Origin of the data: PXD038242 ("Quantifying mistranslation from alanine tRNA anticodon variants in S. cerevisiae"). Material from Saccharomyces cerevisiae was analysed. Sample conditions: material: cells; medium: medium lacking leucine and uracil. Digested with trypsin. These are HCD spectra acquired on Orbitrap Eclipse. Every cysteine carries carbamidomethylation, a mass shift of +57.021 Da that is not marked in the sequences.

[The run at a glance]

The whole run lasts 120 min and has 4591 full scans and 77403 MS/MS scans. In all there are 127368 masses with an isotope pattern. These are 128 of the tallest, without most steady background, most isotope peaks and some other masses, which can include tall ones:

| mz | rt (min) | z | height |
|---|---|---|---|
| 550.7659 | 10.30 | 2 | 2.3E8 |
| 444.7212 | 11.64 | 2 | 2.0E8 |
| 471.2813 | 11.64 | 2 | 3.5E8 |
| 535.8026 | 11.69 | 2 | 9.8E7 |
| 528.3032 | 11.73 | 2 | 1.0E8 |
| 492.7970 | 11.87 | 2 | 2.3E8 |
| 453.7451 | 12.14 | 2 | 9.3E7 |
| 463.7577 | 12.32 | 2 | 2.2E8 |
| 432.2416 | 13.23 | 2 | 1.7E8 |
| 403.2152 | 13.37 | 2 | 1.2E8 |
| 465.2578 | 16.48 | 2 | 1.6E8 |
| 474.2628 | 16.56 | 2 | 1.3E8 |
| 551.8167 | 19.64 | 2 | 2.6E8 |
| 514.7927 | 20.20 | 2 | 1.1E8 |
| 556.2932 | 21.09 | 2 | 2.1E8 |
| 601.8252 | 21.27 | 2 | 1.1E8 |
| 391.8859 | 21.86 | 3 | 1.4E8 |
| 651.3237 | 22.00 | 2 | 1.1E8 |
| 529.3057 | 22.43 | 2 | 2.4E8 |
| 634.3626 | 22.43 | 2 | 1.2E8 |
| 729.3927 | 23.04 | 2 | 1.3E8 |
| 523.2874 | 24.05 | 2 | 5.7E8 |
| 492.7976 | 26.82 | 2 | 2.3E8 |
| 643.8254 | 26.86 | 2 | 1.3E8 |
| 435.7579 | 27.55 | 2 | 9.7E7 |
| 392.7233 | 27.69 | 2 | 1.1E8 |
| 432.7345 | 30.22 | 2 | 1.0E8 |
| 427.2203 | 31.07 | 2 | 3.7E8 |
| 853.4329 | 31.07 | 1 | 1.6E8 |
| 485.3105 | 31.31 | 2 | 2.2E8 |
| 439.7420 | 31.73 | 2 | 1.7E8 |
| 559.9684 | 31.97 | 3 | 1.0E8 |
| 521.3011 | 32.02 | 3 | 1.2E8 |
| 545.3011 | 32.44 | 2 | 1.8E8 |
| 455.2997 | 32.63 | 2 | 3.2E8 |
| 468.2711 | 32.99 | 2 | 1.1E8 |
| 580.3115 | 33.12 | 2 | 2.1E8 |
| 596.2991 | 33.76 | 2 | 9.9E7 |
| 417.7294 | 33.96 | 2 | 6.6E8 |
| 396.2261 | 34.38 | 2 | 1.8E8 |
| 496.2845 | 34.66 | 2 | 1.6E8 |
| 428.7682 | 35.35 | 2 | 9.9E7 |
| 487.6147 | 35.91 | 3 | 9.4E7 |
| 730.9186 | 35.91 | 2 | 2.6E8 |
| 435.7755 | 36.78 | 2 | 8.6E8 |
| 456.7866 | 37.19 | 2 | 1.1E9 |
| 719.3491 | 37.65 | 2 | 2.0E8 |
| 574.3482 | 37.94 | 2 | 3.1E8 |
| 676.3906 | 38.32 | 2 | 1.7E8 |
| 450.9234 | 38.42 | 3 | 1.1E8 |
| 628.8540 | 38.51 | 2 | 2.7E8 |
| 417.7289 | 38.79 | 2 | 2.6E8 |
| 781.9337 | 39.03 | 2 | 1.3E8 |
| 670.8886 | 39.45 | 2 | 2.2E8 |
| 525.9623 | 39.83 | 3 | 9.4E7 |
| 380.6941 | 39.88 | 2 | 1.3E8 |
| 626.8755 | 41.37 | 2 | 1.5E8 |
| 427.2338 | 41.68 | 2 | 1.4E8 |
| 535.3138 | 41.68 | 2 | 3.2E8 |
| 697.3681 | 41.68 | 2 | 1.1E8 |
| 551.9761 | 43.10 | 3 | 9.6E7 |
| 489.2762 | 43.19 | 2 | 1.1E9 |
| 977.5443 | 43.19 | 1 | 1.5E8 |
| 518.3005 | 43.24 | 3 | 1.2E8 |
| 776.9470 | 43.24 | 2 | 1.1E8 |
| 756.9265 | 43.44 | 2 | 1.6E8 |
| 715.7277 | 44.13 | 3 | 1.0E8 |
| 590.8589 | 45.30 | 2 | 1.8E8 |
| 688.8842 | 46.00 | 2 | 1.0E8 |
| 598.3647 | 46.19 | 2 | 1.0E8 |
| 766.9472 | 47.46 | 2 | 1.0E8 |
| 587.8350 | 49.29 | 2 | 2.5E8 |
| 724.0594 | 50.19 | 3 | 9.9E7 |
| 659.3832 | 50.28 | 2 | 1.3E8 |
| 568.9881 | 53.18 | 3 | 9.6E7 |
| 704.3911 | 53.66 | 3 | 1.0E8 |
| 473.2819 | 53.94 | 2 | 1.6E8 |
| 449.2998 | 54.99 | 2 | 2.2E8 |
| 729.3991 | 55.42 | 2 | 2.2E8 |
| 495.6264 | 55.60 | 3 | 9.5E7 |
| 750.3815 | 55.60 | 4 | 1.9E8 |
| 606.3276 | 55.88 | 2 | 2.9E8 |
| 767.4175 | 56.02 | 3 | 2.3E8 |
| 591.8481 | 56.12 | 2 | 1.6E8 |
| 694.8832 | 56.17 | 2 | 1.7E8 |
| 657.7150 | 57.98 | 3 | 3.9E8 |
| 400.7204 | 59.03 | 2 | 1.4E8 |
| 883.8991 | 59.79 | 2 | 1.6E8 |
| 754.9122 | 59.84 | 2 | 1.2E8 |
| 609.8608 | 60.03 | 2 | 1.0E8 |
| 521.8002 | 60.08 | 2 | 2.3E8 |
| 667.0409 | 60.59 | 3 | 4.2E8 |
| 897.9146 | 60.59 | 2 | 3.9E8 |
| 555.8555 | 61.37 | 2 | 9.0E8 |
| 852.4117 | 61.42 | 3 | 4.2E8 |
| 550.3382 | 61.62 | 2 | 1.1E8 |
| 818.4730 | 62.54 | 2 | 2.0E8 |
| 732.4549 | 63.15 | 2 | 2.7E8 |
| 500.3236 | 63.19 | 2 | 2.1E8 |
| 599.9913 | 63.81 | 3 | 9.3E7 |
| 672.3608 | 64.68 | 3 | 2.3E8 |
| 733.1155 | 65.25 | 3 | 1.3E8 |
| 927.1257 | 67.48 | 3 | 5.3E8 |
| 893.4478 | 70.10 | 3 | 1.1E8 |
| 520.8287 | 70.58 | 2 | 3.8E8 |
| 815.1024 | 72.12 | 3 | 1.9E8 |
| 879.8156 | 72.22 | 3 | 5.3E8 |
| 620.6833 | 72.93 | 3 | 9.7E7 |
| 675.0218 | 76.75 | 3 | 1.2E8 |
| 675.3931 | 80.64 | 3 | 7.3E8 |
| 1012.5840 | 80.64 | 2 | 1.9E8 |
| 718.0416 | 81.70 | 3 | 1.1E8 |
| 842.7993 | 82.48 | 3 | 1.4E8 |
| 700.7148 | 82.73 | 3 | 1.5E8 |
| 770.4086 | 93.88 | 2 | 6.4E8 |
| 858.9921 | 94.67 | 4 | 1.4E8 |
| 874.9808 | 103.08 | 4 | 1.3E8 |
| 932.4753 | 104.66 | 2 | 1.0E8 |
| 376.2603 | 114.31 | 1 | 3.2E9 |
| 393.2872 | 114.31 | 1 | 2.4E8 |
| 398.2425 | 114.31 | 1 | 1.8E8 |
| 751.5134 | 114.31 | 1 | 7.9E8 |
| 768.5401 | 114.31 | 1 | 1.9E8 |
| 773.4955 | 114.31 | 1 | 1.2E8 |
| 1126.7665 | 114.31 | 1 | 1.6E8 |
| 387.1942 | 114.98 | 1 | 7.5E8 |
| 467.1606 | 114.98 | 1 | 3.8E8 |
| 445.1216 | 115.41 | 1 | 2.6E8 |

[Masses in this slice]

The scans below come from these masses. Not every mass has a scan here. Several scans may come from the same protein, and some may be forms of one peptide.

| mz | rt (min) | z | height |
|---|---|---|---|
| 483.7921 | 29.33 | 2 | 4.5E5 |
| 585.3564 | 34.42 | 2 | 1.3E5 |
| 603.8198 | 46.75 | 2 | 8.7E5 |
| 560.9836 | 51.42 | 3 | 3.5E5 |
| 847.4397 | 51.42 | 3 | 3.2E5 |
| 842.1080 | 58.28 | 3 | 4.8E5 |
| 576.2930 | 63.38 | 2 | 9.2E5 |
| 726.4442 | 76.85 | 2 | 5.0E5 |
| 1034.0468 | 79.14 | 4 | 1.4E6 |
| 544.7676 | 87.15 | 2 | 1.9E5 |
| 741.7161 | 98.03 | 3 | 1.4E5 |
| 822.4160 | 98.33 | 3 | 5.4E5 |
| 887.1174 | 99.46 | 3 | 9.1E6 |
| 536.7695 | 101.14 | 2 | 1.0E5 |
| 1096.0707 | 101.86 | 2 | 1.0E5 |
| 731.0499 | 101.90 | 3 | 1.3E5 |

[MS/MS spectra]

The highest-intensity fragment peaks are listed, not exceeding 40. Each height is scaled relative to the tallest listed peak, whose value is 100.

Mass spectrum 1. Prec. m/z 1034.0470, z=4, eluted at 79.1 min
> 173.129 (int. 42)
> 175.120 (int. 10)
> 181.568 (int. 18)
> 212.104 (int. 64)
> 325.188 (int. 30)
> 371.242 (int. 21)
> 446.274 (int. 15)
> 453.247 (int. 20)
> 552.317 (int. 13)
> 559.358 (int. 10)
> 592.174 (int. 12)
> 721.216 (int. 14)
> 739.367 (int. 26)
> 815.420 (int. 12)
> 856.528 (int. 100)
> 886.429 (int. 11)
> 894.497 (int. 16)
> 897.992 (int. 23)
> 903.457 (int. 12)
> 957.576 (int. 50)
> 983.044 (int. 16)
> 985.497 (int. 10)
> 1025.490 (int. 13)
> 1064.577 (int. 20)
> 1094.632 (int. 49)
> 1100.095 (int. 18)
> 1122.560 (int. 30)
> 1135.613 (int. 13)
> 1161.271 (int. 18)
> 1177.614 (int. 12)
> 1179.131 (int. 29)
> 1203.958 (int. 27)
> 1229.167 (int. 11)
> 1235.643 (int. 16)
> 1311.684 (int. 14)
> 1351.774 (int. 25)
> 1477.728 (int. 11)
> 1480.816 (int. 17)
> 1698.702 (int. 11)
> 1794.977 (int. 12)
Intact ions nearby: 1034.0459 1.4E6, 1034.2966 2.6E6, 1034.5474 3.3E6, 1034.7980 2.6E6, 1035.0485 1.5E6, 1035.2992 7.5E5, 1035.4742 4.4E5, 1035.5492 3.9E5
ID: SLPNIQVWRPADGNEVSAAYK[+42.0106]NSLESK[+42.0106]HTPSIIALSR
How sure: 40%
Runners-up: none of these [60%]
Source protein: Transketolase 1 (TKL1, P23254), if the peptide is right
Explained peaks:
173.129	a2
175.120	y1
212.104	int(PN)
325.188	int(LPN)
446.274	y4
453.247	int(PNIQ)
552.317	int(PNIQV)
559.358	y5
856.528	y8
897.992	y16++
957.576	y9
983.044	y17++
1064.577	y18++
1100.095	y19++
1135.613	y20++
1179.131	y21++
1311.684	y35+++
1351.774	y12
1480.816	y13
1794.977	y16

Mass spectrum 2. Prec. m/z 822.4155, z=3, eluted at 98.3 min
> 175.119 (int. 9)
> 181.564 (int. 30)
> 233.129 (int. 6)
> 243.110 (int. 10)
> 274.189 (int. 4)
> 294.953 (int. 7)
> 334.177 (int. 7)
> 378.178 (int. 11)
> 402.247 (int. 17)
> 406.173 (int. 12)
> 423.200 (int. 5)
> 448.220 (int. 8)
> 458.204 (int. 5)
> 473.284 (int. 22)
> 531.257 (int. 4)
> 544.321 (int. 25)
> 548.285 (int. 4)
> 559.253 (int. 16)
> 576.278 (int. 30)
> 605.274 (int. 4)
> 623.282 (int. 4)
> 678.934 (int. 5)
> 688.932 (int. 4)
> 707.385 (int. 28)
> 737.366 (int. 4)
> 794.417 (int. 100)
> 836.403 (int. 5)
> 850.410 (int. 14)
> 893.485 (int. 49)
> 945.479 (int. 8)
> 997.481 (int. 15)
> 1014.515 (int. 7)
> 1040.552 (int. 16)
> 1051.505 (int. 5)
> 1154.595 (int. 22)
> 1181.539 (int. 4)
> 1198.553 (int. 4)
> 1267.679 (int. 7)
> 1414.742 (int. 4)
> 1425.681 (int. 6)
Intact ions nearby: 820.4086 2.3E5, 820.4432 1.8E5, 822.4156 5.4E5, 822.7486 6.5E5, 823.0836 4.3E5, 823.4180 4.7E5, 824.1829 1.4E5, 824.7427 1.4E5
ID: GANYK[+42.0106]PYGGTFLNFVSYAAGAVR
How sure: 99%
Runners-up: none found
Source protein: Transketolase 1 (TKL1, P23254) (or a close relative)
Explained peaks:
175.119	y1
243.110	b3
274.189	y2
334.177	int(YK[+42.0106])
378.178	a4
402.247	y4
406.173	b4
448.220	int(NYK[+42.0106])
473.284	y5
544.321	y6
548.285	a5
559.253	b5-NH3
576.278	b5
623.282	int(PYGGTF)
707.385	y7
794.417	y8
836.403	b7
893.485	y9
945.479	y18++
1040.552	y10
1154.595	y11
1181.539	b11-NH3
1198.553	b11
1267.679	y12
1414.742	y13
1425.681	b13

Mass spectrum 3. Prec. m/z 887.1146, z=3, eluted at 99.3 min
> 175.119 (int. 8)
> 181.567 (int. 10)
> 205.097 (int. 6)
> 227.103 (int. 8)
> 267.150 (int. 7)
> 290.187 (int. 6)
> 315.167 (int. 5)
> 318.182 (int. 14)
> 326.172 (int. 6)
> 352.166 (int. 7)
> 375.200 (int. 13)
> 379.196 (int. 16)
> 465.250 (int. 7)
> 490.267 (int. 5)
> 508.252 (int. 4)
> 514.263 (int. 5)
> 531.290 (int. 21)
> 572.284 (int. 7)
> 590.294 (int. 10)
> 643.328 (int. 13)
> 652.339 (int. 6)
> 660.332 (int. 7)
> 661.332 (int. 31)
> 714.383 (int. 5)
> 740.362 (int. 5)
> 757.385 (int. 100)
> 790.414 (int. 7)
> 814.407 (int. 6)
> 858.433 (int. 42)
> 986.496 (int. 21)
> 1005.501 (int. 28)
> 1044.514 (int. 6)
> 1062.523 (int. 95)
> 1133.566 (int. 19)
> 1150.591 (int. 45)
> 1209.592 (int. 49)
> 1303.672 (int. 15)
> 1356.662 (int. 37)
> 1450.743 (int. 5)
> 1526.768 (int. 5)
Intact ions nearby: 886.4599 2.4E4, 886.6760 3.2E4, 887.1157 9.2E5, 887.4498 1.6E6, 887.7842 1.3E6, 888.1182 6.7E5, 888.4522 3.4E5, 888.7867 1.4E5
ID: FGASGK[+42.0106]APEVFK[+42.0106]FFGFTPEGVAER
How sure: 65%
Runners-up: none of these [35%]
Source protein: Transketolase 1 (TKL1, P23254), if the peptide is right
Explained peaks:
175.119	y1
205.097	b2
227.103	int(PE)
290.187	int(FK[+42.0106]-CO)
315.167	int(SGK[+42.0106])
318.182	int(FK[+42.0106])
326.172	int(PEV)
352.166	int(FFG)
375.200	y3
379.196	y7++
465.250	int(FK[+42.0106]F)
514.263	y5-NH3
531.290	y5
572.284	b6-H2O
590.294	b6
652.339	b12++
660.332	y6
661.332	b7
757.385	y7
790.414	int(PEVFK[+42.0106]F)
858.433	y8
986.496	b10
1005.501	y9
1044.514	y10-H2O
1062.523	y10
1133.566	b11
1209.592	y11
1303.672	b12
1356.662	y12
1450.743	b13
1526.768	y13

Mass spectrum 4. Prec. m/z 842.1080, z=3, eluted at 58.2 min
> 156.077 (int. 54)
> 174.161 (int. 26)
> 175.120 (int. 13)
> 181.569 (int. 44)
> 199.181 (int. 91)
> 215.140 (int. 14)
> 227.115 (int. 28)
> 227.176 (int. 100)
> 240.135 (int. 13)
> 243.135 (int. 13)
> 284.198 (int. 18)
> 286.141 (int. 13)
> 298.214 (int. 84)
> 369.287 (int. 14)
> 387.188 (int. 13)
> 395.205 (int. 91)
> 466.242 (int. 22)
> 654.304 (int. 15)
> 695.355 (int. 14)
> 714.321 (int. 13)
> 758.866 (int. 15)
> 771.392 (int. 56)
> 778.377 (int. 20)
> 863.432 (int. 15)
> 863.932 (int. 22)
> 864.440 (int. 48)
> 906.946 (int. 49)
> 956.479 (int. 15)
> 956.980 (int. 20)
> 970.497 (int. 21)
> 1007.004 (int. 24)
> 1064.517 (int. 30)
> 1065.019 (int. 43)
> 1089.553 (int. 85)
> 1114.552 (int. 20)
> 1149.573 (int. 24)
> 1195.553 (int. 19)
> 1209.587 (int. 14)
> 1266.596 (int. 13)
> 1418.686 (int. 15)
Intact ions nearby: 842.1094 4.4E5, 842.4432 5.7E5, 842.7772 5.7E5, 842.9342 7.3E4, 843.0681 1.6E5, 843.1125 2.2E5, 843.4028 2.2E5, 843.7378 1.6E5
ID: ILAVDTVSK[+42.0106]ANSGHPGAPLGMAPAAH
How sure: 99%
Runners-up: none found
Source protein: Transketolase 1 (TKL1, P23254)
Explained peaks:
156.077	y1
199.181	a2
227.115	y2
227.176	b2
240.135	int(APA)
284.198	int(LAV)
286.141	int(AVD)
298.214	b3
387.188	int(AVDT)
395.205	y4
466.242	y5
654.304	y7
778.377	y17++
863.432	y18++
863.932	y18++ iso1
864.440	y9
906.946	y19++
956.479	y20++
956.980	y20++ iso1
1007.004	y21++
1064.517	y22++
1065.019	y22++ iso1
1089.553	y12
1149.573	y24++

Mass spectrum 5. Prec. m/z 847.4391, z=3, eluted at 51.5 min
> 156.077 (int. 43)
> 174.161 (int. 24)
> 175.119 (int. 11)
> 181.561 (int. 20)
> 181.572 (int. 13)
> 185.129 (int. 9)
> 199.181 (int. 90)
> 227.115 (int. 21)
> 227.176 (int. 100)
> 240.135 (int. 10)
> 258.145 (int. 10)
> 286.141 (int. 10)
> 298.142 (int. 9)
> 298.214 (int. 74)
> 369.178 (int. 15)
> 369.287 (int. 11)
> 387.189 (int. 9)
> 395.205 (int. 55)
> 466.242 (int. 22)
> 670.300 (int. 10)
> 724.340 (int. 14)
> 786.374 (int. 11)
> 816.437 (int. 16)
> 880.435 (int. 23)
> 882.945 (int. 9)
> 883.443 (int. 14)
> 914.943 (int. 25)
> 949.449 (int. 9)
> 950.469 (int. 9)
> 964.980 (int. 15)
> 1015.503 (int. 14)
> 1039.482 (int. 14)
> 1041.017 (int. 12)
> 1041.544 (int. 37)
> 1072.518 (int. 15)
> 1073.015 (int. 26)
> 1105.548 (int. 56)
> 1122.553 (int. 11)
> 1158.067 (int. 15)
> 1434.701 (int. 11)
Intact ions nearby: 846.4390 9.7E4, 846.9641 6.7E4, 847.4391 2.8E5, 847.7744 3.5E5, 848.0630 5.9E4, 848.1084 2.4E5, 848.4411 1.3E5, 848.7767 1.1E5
Compared with scan 4, the neutral mass is about 15.99 Da heavier. Recurring here: scan 4's b2, b3, y1, y2, y4 and y5. Moved by the same mass, divided by the ion's charge: scan 4's y7 to 670.300, y9 to 880.435, y12 to 1105.548, y17++ to 786.374, y19++ to 914.943.
ID: ILAVDTVSK[+42.0106]ANSGHPGAPLGM[+15.9949]APAAH
How sure: 90%
Runners-up: none found
Source protein: Transketolase 1 (TKL1, P23254)
Explained peaks:
156.077	y1
185.129	int(LA)
199.181	a2
227.115	y2
227.176	b2
240.135	int(APA)
258.145	int(SK[+42.0106])
286.141	int(AVD)
298.214	b3
387.189	int(AVDT)
395.205	y4
466.242	y5
670.300	y7
786.374	y17++
816.437	y9-CH4SO
880.435	y9
882.945	y19-CH4SO++
883.443	y19-CH4SO++ iso1
914.943	y19++
1041.544	y12-CH4SO
1072.518	y22++
1073.015	y22++ iso1
1105.548	y12

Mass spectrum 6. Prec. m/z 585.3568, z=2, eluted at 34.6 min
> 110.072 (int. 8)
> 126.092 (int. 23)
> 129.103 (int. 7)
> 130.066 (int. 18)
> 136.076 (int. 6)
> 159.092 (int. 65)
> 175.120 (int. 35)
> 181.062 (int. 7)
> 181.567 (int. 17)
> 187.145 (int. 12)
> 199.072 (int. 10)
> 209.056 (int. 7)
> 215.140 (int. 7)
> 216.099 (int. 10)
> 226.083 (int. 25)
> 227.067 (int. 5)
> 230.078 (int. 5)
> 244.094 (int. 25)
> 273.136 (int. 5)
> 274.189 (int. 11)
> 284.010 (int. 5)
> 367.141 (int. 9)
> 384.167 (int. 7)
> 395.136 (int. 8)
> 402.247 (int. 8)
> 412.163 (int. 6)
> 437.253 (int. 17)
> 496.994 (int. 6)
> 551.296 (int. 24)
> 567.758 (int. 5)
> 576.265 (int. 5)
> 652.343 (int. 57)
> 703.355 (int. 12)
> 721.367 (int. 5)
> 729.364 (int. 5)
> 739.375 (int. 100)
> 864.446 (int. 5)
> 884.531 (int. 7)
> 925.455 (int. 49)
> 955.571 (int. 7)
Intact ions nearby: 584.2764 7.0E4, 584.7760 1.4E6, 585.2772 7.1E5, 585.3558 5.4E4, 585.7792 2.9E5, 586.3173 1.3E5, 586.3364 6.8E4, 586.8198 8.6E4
ID: TLAAK[+42.0106]NIK[+42.0106]AR
How sure: 25%
Runners-up: none of these [75%]
Source protein: Transketolase 1 (TKL1, P23254), if the peptide is right
Explained peaks:
126.092	imm. K(ac)-NH3
175.120	y1
187.145	a2
215.140	b2
884.531	y7
955.571	y8

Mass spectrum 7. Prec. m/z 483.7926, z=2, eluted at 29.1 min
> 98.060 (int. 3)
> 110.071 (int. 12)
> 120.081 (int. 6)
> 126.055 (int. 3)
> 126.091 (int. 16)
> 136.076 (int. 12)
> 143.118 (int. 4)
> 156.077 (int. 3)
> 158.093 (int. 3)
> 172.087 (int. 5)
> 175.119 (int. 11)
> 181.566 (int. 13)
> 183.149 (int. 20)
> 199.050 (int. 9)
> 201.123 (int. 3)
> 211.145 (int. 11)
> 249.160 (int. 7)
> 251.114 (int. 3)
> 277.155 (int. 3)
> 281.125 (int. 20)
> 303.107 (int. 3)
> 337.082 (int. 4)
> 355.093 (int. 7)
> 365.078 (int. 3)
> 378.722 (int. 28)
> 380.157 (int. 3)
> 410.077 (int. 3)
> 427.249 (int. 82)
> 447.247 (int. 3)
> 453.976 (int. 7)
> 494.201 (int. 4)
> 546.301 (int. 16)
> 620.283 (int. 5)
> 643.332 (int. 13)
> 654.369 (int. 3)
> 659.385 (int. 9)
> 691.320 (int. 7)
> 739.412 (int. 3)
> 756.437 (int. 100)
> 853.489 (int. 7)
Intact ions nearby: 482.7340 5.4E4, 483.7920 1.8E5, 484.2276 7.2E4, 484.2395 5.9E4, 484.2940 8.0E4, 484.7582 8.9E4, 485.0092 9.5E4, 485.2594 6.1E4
ID: IPPISK[+42.0106]NR
How sure: 99%
Runners-up: none found
Source protein: Sterol esterase TGL1 (TGL1, P34163)
Explained peaks:
126.091	imm. K(ac)-NH3
143.118	imm. K(ac)
158.093	y1-NH3
175.119	y1
183.149	a2
201.123	int(IS)
211.145	b2
378.722	y6++
427.249	y7++
546.301	y4
659.385	y5
739.412	y6-NH3
756.437	y6
853.489	y7

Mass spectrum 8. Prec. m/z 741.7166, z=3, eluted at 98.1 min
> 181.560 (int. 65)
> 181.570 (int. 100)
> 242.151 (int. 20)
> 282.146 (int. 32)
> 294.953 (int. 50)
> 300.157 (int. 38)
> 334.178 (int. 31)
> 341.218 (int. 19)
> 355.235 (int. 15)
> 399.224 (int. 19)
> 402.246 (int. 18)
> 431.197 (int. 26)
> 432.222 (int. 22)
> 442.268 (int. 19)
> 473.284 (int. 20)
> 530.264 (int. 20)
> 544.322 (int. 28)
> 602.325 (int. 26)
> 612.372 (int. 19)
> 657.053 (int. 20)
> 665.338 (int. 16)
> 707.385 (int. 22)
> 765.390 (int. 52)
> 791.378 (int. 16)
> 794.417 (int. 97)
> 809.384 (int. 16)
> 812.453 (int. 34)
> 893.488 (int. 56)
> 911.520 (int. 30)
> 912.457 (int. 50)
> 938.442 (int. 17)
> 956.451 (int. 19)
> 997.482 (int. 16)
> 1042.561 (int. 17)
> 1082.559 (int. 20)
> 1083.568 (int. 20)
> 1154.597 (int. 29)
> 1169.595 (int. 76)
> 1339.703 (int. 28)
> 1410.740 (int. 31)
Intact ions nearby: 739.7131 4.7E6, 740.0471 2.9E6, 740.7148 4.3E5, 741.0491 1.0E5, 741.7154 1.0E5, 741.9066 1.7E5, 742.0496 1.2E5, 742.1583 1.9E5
Against scan 2, the neutral mass is about 242.10 Da lighter. Recurring here: that scan's y4, y5, y6, y7, y8, y9 and y11. Moved by the same mass: that scan's b5 to 334.178 (b2 here), b11 to 956.451 (b8 here).
ID: YK[+42.0106]PYGGTFLNFVSYAAGAVR
How sure: 95%
Runners-up: none found
Source protein: Transketolase 1 (TKL1, P23254) (or a close relative)
Explained peaks:
334.178	b2
402.246	y4
473.284	y5
544.322	y6
707.385	y7
791.378	b7-H2O
794.417	y8
809.384	b7
893.488	y9
938.442	b8-H2O
956.451	b8
1154.597	y11

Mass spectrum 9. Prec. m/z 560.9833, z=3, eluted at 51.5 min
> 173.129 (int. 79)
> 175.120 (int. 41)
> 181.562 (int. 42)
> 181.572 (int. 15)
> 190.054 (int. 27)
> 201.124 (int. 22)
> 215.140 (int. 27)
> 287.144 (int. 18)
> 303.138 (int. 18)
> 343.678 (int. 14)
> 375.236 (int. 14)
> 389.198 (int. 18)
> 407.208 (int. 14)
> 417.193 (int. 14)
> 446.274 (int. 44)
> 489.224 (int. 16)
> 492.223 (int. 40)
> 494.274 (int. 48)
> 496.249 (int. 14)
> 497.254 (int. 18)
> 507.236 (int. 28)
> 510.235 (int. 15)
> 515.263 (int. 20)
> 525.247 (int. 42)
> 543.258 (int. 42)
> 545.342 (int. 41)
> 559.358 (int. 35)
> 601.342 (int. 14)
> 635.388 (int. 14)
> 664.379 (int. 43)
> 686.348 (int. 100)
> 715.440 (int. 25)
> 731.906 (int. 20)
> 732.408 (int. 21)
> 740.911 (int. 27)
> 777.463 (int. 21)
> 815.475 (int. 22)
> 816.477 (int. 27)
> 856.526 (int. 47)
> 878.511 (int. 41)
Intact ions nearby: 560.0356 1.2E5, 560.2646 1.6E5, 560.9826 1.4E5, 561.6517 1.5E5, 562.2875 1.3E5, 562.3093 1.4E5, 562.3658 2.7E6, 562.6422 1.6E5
ID: SLESK[+42.0106]HTPSIIALSR
How sure: 99%
Runners-up: none found
Source protein: Transketolase 1 (TKL1, P23254)
Explained peaks:
173.129	a2
175.120	y1
201.124	b2
375.236	y3
446.274	y4
494.274	y13+++
496.249	b9-H2O++
559.358	y5
731.906	y13-H2O++
732.408	y13-H2O++ iso1
740.911	y13++
856.526	y8

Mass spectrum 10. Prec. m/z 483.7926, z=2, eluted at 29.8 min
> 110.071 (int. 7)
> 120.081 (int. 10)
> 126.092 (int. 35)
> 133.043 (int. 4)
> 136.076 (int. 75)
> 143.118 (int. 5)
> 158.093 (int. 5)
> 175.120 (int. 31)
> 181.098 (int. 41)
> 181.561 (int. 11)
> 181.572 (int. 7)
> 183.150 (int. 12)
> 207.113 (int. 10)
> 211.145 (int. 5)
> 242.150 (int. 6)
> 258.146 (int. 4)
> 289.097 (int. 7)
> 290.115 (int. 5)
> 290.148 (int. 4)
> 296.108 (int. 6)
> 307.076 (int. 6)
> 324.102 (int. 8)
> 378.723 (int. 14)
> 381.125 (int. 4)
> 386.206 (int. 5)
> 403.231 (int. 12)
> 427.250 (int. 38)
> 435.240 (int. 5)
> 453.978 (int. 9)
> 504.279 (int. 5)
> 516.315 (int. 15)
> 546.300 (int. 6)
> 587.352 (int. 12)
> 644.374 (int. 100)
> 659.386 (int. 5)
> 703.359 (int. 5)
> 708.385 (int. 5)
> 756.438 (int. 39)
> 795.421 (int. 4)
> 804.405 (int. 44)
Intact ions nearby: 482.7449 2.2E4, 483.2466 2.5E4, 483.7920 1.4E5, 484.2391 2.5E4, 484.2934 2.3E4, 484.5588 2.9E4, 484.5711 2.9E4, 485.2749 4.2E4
Same precursor as scan 7. Shared peaks include that scan's b2, y1, y4, y5, y6, y6++ and y7++.
ID: IPPISK[+42.0106]NR
How sure: 99%
Runners-up: none found
Source protein: Sterol esterase TGL1 (TGL1, P34163)
Explained peaks:
126.092	imm. K(ac)-NH3
143.118	imm. K(ac)
158.093	y1-NH3
175.120	y1
183.150	a2
211.145	b2
378.723	y6++
427.250	y7++
546.300	y4
659.386	y5
756.438	y6
Further peaks fit a co-eluting peptide: YCGAILDR/2 at m/z 484.24, with y2 290.148, b2 324.102, b3 381.125, y3 403.231, y4 516.315, y5 587.352, y6 644.374, y7 804.405

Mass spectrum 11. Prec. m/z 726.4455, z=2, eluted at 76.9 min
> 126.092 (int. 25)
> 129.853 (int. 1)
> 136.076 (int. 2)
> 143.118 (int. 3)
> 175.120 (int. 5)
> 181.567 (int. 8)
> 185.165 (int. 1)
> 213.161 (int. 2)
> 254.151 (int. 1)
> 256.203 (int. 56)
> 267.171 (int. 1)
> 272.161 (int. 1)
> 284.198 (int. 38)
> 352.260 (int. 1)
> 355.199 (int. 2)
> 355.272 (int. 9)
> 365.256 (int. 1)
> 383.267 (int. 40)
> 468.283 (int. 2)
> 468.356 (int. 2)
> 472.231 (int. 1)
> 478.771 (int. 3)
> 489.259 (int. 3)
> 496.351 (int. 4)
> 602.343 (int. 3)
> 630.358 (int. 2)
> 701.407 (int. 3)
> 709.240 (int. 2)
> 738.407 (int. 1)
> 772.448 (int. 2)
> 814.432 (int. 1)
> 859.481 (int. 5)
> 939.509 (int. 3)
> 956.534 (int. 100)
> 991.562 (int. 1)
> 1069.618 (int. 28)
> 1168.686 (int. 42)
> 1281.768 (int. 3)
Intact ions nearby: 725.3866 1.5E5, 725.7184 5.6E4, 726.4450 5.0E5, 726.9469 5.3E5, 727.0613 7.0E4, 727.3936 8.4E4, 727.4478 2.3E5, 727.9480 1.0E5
ID: K[+42.0106]IVLPSAVIWQR
How sure: 99%
Runners-up: none found
Source protein: Sterol esterase TGL1 (TGL1, P34163)
Explained peaks:
126.092	imm. K(ac)-NH3
143.118	a1
175.120	y1
185.165	int(IV-CO)
213.161	int(IV)
256.203	a2
267.171	b2-NH3
284.198	b2
355.199	int(PSAV)
355.272	a3
365.256	b3-H2O
383.267	b3
468.283	int(PSAVI)
468.356	a4
472.231	y3-NH3
478.771	y8++
489.259	y3
496.351	b4
602.343	y4
701.407	y5
772.448	y6
859.481	y7
939.509	y8-NH3
956.534	y8
1069.618	y9
1168.686	y10
1281.768	y11

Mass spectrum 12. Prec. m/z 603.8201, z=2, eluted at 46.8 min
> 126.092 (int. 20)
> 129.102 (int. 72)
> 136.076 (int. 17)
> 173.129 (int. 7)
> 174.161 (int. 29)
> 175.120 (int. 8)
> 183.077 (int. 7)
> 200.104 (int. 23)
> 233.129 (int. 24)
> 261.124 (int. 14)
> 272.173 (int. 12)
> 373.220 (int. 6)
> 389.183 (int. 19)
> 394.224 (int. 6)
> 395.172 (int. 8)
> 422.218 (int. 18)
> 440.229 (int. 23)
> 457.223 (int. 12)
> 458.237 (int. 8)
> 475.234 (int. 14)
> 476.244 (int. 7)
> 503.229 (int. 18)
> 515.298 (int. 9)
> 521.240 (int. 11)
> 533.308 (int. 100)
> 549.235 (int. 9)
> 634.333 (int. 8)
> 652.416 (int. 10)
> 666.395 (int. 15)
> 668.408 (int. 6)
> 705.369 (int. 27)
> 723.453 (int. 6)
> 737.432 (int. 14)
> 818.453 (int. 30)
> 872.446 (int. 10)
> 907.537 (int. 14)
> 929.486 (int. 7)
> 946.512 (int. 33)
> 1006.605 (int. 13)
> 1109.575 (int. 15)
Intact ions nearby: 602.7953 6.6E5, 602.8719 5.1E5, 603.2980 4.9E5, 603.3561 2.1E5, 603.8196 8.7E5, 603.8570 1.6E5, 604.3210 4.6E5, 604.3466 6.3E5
ID: PYQIANFPTR
How sure: 99%
Runners-up: none found
Source protein: Sterol esterase TGL1 (TGL1, P34163)
Explained peaks:
136.076	imm. Y
175.120	y1
233.129	a2
261.124	b2
373.220	y3
389.183	b3
634.333	y5
705.369	y6
818.453	y7
929.486	y8-NH3
946.512	y8
1109.575	y9

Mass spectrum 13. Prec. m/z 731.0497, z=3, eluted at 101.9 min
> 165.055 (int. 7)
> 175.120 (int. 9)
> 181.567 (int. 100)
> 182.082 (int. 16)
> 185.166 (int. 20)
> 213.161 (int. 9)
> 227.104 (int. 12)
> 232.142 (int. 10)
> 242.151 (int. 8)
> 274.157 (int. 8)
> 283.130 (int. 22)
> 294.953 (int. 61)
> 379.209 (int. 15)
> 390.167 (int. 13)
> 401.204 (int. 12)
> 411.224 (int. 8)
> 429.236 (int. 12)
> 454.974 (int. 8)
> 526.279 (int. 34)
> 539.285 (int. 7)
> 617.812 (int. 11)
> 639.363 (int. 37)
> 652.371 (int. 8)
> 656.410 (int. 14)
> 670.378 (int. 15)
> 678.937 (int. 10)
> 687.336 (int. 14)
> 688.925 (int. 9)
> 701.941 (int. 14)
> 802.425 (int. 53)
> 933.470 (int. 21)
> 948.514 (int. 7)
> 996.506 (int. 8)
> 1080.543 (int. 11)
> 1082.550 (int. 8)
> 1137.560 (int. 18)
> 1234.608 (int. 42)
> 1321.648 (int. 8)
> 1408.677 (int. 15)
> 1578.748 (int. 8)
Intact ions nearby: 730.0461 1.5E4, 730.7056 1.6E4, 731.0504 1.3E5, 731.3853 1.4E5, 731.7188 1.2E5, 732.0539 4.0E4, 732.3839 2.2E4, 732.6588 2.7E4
ID: IVDTLAK[+42.0106]SSPGFMYLFFGR
How sure: 99%
Runners-up: none found
Source protein: Sterol esterase TGL1 (TGL1, P34163)
Explained peaks:
175.120	y1
185.166	a2
213.161	b2
232.142	y2
242.151	int(AK[+42.0106])
379.209	y3
401.204	int(DTLA)
411.224	b4-H2O
429.236	b4
526.279	y4
617.812	y10++
639.363	y5
802.425	y6
933.470	y7
1080.543	y8
1137.560	y9
1234.608	y10
1321.648	y11
1408.677	y12

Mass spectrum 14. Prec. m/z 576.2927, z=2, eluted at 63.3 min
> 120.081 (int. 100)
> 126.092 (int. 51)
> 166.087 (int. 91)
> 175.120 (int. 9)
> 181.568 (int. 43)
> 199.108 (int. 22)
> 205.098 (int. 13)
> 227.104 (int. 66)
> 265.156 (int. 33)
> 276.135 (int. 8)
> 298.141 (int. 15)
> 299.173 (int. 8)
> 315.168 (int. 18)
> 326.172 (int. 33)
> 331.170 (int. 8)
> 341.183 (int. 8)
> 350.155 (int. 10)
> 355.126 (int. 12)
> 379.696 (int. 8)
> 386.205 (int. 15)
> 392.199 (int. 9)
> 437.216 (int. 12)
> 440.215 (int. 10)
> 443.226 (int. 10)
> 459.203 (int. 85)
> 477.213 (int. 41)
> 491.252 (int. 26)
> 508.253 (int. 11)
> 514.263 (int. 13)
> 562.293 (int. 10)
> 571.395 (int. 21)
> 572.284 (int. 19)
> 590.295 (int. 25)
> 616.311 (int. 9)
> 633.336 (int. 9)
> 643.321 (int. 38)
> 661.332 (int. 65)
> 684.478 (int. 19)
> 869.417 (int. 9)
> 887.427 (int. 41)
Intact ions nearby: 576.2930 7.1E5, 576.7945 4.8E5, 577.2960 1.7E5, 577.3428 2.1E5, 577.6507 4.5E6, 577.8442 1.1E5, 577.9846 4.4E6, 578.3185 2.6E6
ID: FGASGK[+42.0106]APEVF
How sure: 99%
Runners-up: none found
Source protein: Transketolase 1 (TKL1, P23254)
Explained peaks:
120.081	imm. F
126.092	imm. K(ac)-NH3
166.087	y1
199.108	int(PE-CO)
205.098	b2
227.104	int(PE)
265.156	y2
276.135	b3
298.141	int(APE)
299.173	int(GK[+42.0106]A)
315.168	int(SGK[+42.0106])
326.172	int(PEV)
331.170	b7++
379.696	b8++
386.205	y7-H2O++
491.252	y4
562.293	y5
572.284	b6-H2O
590.295	b6
633.336	a7
643.321	b7-H2O
661.332	b7
869.417	b9-H2O
887.427	b9

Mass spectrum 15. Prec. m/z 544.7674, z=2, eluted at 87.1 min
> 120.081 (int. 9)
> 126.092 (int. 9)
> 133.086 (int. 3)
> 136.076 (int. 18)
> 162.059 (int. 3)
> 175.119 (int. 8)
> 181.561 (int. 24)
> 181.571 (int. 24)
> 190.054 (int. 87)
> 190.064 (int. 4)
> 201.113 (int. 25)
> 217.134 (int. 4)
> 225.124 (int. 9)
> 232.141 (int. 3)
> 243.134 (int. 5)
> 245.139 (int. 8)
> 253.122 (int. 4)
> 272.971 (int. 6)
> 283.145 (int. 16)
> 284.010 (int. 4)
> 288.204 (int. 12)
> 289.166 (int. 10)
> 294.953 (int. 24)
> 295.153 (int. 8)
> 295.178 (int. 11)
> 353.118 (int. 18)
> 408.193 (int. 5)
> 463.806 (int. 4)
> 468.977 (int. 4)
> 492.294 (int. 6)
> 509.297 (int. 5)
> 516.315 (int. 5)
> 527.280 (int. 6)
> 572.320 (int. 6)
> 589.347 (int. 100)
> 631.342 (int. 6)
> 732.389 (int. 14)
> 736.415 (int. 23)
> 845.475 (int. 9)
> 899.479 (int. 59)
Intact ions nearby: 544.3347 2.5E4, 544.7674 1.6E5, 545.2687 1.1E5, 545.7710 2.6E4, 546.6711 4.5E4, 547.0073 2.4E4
ID: [+42.0106]-M[+15.9949]YFPFLGR
How sure: 99%
Runners-up: none found
Source protein: Sterol esterase TGL1 (TGL1, P34163)
Explained peaks:
120.081	imm. F
136.076	imm. Y
162.059	a1
175.119	y1
190.054	b1
232.141	y2
295.178	y5++
353.118	b2
408.193	int(YFP)
492.294	y4
572.320	y5-NH3
589.347	y5
736.415	y6
899.479	y7

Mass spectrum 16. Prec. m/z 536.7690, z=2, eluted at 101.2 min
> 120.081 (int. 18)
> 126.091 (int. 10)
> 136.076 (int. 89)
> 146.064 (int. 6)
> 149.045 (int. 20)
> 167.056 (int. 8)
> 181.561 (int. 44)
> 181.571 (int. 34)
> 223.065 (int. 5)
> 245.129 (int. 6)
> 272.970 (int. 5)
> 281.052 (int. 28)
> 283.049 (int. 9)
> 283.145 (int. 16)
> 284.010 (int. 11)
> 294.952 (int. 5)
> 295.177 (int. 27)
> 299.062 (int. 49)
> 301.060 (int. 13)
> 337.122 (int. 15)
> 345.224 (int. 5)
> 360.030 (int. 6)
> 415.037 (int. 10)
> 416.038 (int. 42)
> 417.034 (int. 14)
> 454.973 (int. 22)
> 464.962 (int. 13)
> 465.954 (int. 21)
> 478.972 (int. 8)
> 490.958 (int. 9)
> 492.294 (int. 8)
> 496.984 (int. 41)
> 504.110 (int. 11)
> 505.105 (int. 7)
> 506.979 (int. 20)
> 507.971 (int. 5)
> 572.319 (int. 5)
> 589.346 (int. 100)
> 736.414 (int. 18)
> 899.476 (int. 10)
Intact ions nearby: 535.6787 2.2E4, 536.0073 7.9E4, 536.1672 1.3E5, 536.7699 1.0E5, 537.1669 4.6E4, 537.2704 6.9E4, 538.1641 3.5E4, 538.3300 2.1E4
Compared with scan 15, this peptide measures about 16.00 Da lighter. Recurring here: scan 15's y4, y5, y5++, y6 and y7. Moved by the same mass: scan 15's b2 to 337.122.
ID: [+42.0106]-MYFPFLGR
How sure: 99%
Runners-up: none found
Source protein: Sterol esterase TGL1 (TGL1, P34163)
Explained peaks:
120.081	imm. F
136.076	imm. Y
146.064	a1
295.177	y5++
337.122	b2
345.224	y3
492.294	y4
572.319	y5-NH3
589.346	y5
736.414	y6
899.476	y7

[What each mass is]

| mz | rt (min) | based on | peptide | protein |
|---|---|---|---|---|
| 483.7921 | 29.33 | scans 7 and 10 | IPPISK[+42.0106]NR | TGL1 |
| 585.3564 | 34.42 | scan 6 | TLAAK[+42.0106]NIK[+42.0106]AR (only a guess) | TKL1, if the peptide is right |
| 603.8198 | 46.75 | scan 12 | PYQIANFPTR | TGL1 |
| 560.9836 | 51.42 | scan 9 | SLESK[+42.0106]HTPSIIALSR | TKL1 |
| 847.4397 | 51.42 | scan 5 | ILAVDTVSK[+42.0106]ANSGHPGAPLGM[+15.9949]APAAH | TKL1 |
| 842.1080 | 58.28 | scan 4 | ILAVDTVSK[+42.0106]ANSGHPGAPLGMAPAAH | TKL1 |
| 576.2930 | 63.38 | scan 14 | FGASGK[+42.0106]APEVF | TKL1 |
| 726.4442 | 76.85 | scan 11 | K[+42.0106]IVLPSAVIWQR | TGL1 |
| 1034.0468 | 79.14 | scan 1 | SLPNIQVWRPADGNEVSAAYK[+42.0106]NSLESK[+42.0106]HTPSIIALSR (only a guess) | TKL1, if the peptide is right |
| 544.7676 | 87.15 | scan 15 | [+42.0106]-M[+15.9949]YFPFLGR | TGL1 |
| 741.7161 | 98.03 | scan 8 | YK[+42.0106]PYGGTFLNFVSYAAGAVR | TKL1 (or a close relative) |
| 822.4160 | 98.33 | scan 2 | GANYK[+42.0106]PYGGTFLNFVSYAAGAVR | TKL1 (or a close relative) |
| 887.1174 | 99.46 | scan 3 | FGASGK[+42.0106]APEVFK[+42.0106]FFGFTPEGVAER (uncertain) | TKL1, if the peptide is right |
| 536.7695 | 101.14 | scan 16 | [+42.0106]-MYFPFLGR | TGL1 |
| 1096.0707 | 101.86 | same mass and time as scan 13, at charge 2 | IVDTLAK[+42.0106]SSPGFMYLFFGR | TGL1 |
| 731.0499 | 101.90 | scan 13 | IVDTLAK[+42.0106]SSPGFMYLFFGR | TGL1 |

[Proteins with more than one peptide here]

- Scans 2, 4, 5, 8, 9 and 14: 5 peptides of Transketolase 1 (TKL1, P23254). These scans cover residues 17-42, 432-454, 514-528 and 636-646 of its 680 residues. 2 of the peptides could also come from a close relative. Scans 1, 3 and 6 may belong here too.
- Scans 7, 10, 11, 12, 13, 15 and 16: 5 peptides of Sterol esterase TGL1 (TGL1, P34163). These scans cover residues 1-8, 95-102, 240-270 and 345-354 of its 548 residues.